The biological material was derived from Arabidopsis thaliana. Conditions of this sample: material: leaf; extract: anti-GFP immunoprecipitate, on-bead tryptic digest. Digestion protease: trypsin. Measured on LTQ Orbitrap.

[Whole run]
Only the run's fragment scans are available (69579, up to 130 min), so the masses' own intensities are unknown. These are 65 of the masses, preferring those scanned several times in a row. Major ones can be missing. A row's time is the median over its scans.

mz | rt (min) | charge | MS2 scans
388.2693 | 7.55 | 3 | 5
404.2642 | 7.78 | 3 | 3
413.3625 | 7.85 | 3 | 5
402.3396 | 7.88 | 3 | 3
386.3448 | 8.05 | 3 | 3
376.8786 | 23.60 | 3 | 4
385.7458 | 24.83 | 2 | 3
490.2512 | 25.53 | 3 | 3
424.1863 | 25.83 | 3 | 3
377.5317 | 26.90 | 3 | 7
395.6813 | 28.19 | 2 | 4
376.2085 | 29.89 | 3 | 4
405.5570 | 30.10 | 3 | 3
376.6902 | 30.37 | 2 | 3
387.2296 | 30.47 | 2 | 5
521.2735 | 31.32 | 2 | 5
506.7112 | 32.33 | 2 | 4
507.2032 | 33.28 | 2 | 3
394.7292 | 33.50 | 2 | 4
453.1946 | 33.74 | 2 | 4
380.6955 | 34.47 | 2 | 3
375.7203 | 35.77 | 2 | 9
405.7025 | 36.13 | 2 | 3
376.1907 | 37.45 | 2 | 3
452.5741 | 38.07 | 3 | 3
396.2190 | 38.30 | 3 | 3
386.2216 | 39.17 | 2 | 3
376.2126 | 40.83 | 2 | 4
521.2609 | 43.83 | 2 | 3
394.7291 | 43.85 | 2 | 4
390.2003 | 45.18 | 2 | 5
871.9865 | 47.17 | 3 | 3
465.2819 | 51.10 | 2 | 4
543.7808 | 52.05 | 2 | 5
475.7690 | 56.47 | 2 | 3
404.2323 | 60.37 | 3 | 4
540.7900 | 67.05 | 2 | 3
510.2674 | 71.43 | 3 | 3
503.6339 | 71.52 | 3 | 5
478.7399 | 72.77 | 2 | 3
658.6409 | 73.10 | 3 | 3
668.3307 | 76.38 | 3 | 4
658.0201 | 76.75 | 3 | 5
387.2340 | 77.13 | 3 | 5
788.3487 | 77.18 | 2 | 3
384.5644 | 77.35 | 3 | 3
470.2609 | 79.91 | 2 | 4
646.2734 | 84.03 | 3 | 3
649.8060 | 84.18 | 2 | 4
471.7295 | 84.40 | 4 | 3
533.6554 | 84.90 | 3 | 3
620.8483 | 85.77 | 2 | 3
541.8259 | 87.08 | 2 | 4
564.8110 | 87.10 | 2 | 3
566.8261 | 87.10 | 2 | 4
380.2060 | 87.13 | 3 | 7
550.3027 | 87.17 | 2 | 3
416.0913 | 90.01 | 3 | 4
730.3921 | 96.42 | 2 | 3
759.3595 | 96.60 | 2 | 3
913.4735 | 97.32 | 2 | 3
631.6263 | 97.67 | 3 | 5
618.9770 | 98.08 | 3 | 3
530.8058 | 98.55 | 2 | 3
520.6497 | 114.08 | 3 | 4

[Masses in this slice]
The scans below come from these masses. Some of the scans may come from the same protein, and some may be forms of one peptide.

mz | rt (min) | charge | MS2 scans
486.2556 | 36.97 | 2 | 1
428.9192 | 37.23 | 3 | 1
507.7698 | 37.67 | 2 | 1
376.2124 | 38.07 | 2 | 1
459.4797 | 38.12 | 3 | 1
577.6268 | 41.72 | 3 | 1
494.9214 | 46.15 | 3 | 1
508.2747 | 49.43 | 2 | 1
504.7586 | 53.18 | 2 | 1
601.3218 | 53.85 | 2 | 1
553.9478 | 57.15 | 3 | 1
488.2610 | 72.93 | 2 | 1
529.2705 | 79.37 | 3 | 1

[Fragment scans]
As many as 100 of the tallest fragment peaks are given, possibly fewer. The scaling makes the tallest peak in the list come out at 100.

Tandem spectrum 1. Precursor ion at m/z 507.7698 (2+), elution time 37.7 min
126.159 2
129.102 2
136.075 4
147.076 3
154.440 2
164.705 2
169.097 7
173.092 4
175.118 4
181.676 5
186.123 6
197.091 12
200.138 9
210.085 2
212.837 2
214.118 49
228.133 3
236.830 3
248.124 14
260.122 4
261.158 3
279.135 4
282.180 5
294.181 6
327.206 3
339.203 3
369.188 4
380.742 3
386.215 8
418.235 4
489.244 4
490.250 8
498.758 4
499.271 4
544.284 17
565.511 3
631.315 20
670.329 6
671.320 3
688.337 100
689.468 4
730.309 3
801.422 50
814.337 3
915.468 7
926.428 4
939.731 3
Fragment annotation:
m/z 175.118: y1
m/z 386.215: y3
m/z 544.284: y5
m/z 631.315: y6
m/z 688.337: y7
m/z 801.422: y8
m/z 915.468: y9
m/z 214.118: b2
m/z 327.206: b3
m/z 369.188: y3-17
m/z 670.329: y7-18
m/z 671.320: y7-17
m/z 197.091: b2-17
m/z 186.123: a2
m/z 498.758: precursor-18(2+)
m/z 200.138: int. NI-28
m/z 228.133: int. NI
Sequence: VNIGSGTPNR
Estimated confidence: confident
Alternatives: none close
Source protein: hypothetical protein (AT9943_LOCUS9299, A0A7G2EFV0)

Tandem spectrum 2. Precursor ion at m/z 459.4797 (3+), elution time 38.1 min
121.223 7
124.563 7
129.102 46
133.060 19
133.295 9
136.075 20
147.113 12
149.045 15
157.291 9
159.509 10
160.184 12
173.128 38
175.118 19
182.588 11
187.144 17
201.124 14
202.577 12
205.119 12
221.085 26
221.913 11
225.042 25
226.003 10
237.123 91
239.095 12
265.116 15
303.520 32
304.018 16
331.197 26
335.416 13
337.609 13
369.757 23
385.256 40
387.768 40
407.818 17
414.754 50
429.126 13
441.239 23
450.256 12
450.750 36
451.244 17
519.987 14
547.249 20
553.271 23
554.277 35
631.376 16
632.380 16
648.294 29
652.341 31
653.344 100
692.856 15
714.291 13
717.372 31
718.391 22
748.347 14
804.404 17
Fragment annotation: no ion series assigned
Sequence: no reliable match

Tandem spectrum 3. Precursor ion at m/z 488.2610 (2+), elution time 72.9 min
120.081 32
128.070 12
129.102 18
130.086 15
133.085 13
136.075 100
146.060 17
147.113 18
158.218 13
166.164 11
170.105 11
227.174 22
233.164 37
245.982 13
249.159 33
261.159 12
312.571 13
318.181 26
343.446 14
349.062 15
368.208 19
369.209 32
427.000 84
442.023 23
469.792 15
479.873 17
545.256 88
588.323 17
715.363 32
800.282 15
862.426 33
Fragment annotation:
m/z 147.113: y1
m/z 545.256: y5
m/z 715.363: y7
m/z 862.426: y8
m/z 261.159: b2
m/z 318.181: b3
m/z 129.102: y1-18
m/z 130.086: y1-17
m/z 233.164: a2
m/z 120.081: immonium F
Sequence: IFGLPGDEK
Estimated confidence: fairly confident
Alternatives: none close
Source protein: Pre-mRNA-processing factor 19 homolog 2 (PRP19B, O22785)

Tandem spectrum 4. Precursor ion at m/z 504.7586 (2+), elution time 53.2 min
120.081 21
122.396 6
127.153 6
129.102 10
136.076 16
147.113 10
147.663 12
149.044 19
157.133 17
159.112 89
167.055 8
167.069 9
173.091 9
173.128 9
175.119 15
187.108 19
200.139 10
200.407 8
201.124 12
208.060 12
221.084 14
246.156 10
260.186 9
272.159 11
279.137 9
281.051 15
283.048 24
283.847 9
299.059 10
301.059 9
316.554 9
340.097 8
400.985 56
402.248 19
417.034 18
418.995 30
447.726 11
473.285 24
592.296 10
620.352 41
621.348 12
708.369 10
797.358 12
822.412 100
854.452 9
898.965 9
Fragment annotation:
m/z 175.119: y1
m/z 246.156: y2
m/z 402.248: y4
m/z 473.285: y5
m/z 620.352: y6
m/z 822.412: y8
m/z 187.108: b2
m/z 159.112: a2
m/z 120.081: immonium F
Sequence: SVSDFAGVAR
Estimated confidence: fairly confident
Alternatives: none close
Source protein: hypothetical protein (AT9943_LOCUS16923, A0A7G2F1J9)

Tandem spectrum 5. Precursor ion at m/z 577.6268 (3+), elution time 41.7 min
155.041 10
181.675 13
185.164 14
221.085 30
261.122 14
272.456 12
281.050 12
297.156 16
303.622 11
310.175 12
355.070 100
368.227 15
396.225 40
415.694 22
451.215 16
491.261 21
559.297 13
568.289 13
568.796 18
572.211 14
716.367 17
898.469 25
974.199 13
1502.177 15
Fragment annotation:
m/z 716.367: y6
m/z 491.261: b4
m/z 415.694: b7(2+)
m/z 451.215: b8(2+)
m/z 568.289: y10-17(2+)
m/z 568.796: y10-17(2+)+i
Sequence: KQSFSHDALPQSTQR with an M+1 precursor
Estimated confidence: leaning
Alternatives: none close
Source protein: DDB1- and CUL4-associated factor homolog 1 (DCAF1, Q9M086), if the peptide is right

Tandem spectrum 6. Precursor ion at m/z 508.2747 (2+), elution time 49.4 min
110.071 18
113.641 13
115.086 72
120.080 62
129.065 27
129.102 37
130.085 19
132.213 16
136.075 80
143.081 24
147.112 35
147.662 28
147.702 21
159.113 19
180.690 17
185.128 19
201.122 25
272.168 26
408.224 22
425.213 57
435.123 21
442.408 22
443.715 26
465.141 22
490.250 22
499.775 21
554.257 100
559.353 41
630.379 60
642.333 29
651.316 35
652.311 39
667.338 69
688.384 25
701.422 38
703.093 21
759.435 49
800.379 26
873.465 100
Fragment annotation:
m/z 147.112: y1
m/z 630.379: y6
m/z 701.422: y7
m/z 873.465: y9
m/z 143.081: b2
m/z 129.102: y1-18
m/z 130.085: y1-17
m/z 115.086: a2
Sequence: AAGDAAAELVK
Estimated confidence: confident
Alternatives: none close
Source protein: DDB1- and CUL4-associated factor homolog 1 (DCAF1, Q9M086)

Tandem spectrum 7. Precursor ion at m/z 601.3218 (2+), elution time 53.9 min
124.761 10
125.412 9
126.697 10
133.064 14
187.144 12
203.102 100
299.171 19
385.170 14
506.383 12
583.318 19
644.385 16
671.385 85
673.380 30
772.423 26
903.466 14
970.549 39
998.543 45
Fragment annotation:
m/z 671.385: y6
m/z 772.423: y7
m/z 903.466: y8
m/z 299.171: b3
Sequence: LGQMTPASQLR
Estimated confidence: fairly confident
Alternatives: none close
Source protein: DDB1- and CUL4-associated factor homolog 1 (DCAF1, Q9M086)

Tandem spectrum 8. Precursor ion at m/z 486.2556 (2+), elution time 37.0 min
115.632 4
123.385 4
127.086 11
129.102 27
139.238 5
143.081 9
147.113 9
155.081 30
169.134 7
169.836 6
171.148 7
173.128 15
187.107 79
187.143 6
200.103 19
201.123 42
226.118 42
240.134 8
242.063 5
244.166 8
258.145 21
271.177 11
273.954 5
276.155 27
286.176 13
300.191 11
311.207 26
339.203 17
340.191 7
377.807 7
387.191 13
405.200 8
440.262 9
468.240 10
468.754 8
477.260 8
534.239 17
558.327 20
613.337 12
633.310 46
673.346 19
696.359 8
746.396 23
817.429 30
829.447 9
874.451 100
Fragment annotation:
m/z 147.113: y1
m/z 276.155: y2
m/z 405.200: y3
m/z 534.239: y4
m/z 633.310: y5
m/z 746.396: y6
m/z 817.429: y7
m/z 874.451: y8
m/z 155.081: b2
m/z 226.118: b3
m/z 339.203: b4
m/z 696.359: b7
m/z 129.102: y1-18
m/z 258.145: y2-18
m/z 387.191: y3-18
m/z 127.086: a2
m/z 311.207: a4
Sequence: PGAIVEEEK
Estimated confidence: confident
Alternatives: none close
Source protein: Nascent polypeptide-associated complex subunit alpha-like protein 5 (At1g33040, Q8LGC6)

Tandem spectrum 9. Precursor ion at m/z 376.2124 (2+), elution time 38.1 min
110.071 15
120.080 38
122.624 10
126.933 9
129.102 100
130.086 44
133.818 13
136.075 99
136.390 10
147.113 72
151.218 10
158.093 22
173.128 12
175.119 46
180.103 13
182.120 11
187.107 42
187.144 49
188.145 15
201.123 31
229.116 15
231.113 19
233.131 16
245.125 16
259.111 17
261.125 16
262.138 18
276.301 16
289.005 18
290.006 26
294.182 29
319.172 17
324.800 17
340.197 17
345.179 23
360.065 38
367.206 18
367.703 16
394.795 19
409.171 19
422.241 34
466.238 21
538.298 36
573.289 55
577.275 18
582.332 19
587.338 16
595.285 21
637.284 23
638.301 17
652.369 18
Fragment annotation: no ion series assigned
Sequence: no peptide assigned

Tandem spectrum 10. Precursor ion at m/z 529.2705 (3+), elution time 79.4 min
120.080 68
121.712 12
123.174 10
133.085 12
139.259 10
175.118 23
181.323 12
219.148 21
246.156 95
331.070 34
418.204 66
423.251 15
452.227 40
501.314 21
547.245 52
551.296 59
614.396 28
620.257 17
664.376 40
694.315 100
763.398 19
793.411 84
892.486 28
Fragment annotation:
m/z 175.118: y1
m/z 246.156: y2
m/z 418.204: y4
m/z 547.245: y5
m/z 694.315: y6
m/z 452.227: b5
m/z 551.296: b6
m/z 664.376: b7
m/z 793.411: b8
m/z 892.486: b9
m/z 120.080: immonium F
Sequence: SVHGAVIEVFEGDAR
Estimated confidence: confident
Alternatives: none close
Source protein: UspA domain-containing protein (C24_LOCUS11137, A0A5S9X7V0)

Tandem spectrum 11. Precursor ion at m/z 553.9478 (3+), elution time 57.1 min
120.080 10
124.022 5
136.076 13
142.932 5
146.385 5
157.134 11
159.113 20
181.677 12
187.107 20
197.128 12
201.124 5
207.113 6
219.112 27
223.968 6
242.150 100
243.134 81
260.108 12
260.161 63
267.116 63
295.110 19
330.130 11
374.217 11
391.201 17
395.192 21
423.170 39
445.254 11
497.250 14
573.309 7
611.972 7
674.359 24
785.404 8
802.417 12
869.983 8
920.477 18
Fragment annotation:
m/z 374.217: y3
m/z 445.254: y4
m/z 573.309: y5
m/z 674.359: y6
m/z 802.417: y7
m/z 330.130: b3
m/z 187.107: a2
Sequence: VDDLSSQLQTQAAQR
Estimated confidence: fairly confident
Alternatives: none close
Source protein: Nascent polypeptide-associated complex subunit alpha-like protein 5 (At1g33040, Q8LGC6)

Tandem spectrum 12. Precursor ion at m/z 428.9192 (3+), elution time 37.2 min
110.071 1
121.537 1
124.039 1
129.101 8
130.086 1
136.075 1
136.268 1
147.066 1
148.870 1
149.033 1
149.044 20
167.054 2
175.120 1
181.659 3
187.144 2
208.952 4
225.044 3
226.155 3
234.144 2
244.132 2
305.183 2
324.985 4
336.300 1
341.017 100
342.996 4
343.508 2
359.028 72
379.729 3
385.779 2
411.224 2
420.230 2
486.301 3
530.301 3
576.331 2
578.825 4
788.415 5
Fragment annotation:
m/z 175.120: y1
m/z 486.301: y4
m/z 530.301: y9(2+)
m/z 578.825: y10(2+)
m/z 226.155: b2
m/z 136.075: immonium Y
Sequence: KPPQGYKPLTR
Estimated confidence: fairly confident
Alternatives: none close
Source protein: Golgin candidate 6 (GC6, B0F9L4)

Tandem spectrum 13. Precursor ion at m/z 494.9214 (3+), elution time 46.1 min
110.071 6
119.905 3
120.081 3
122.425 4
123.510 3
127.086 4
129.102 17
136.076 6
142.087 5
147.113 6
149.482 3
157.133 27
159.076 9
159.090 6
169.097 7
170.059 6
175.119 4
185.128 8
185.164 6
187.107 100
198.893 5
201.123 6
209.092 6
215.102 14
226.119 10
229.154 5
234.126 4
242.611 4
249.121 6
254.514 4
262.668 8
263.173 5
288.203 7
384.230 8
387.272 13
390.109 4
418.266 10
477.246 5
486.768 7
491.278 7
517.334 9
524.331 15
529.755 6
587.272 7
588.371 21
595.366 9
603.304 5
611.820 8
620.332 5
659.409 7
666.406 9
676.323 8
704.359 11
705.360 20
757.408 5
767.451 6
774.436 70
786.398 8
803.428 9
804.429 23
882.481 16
Fragment annotation:
m/z 175.119: y1
m/z 288.203: y2
m/z 387.272: y3
m/z 524.331: y4
m/z 262.668: y4(2+)
m/z 595.366: y5
m/z 666.406: y6
m/z 767.451: y7
m/z 384.230: y7(2+)
m/z 882.481: y8
m/z 491.278: y9(2+)
m/z 226.119: b2-18
m/z 110.071: immonium H
Sequence: DKEEVDTAAHVIR
Estimated confidence: confident
Alternatives: none close
Source protein: Low temperature viability protein (C24_LOCUS15236, A0A5S9XJE9)

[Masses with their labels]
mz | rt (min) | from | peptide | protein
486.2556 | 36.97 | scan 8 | PGAIVEEEK | At1g33040
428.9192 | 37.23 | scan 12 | KPPQGYKPLTR | GC6
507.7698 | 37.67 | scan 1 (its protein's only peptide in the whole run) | VNIGSGTPNR | hypothetical protein (A0A7G2EFV0) (rests on one peptide)
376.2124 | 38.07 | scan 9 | unknown | -
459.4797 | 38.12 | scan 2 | unknown | -
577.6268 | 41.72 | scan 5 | KQSFSHDALPQSTQR with an M+1 precursor (uncertain) | DCAF1, if the peptide is right
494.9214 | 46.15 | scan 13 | DKEEVDTAAHVIR | Low temperature viability protein (A0A5S9XJE9)
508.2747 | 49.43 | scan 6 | AAGDAAAELVK | DCAF1
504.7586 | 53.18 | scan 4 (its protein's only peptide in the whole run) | SVSDFAGVAR | hypothetical protein (A0A7G2F1J9) (rests on one peptide)
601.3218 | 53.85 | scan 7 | LGQMTPASQLR | DCAF1
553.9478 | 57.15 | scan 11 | VDDLSSQLQTQAAQR | At1g33040
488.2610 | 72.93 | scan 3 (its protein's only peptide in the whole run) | IFGLPGDEK | PRP19B (rests on one peptide)
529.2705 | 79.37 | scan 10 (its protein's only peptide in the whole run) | SVHGAVIEVFEGDAR | UspA domain-containing protein (A0A5S9X7V0) (rests on one peptide)

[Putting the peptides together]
- Scans 6 and 7: 2 peptides of DDB1- and CUL4-associated factor homolog 1 (DCAF1, Q9M086). These scans cover residues 434-444 and 1355-1365 of its 1883 residues. Scan 5 may belong here too.
- Scans 8 and 11: 2 peptides of Nascent polypeptide-associated complex subunit alpha-like protein 5 (At1g33040, Q8LGC6). These scans cover residues 2-10 and 120-134 of its 209 residues.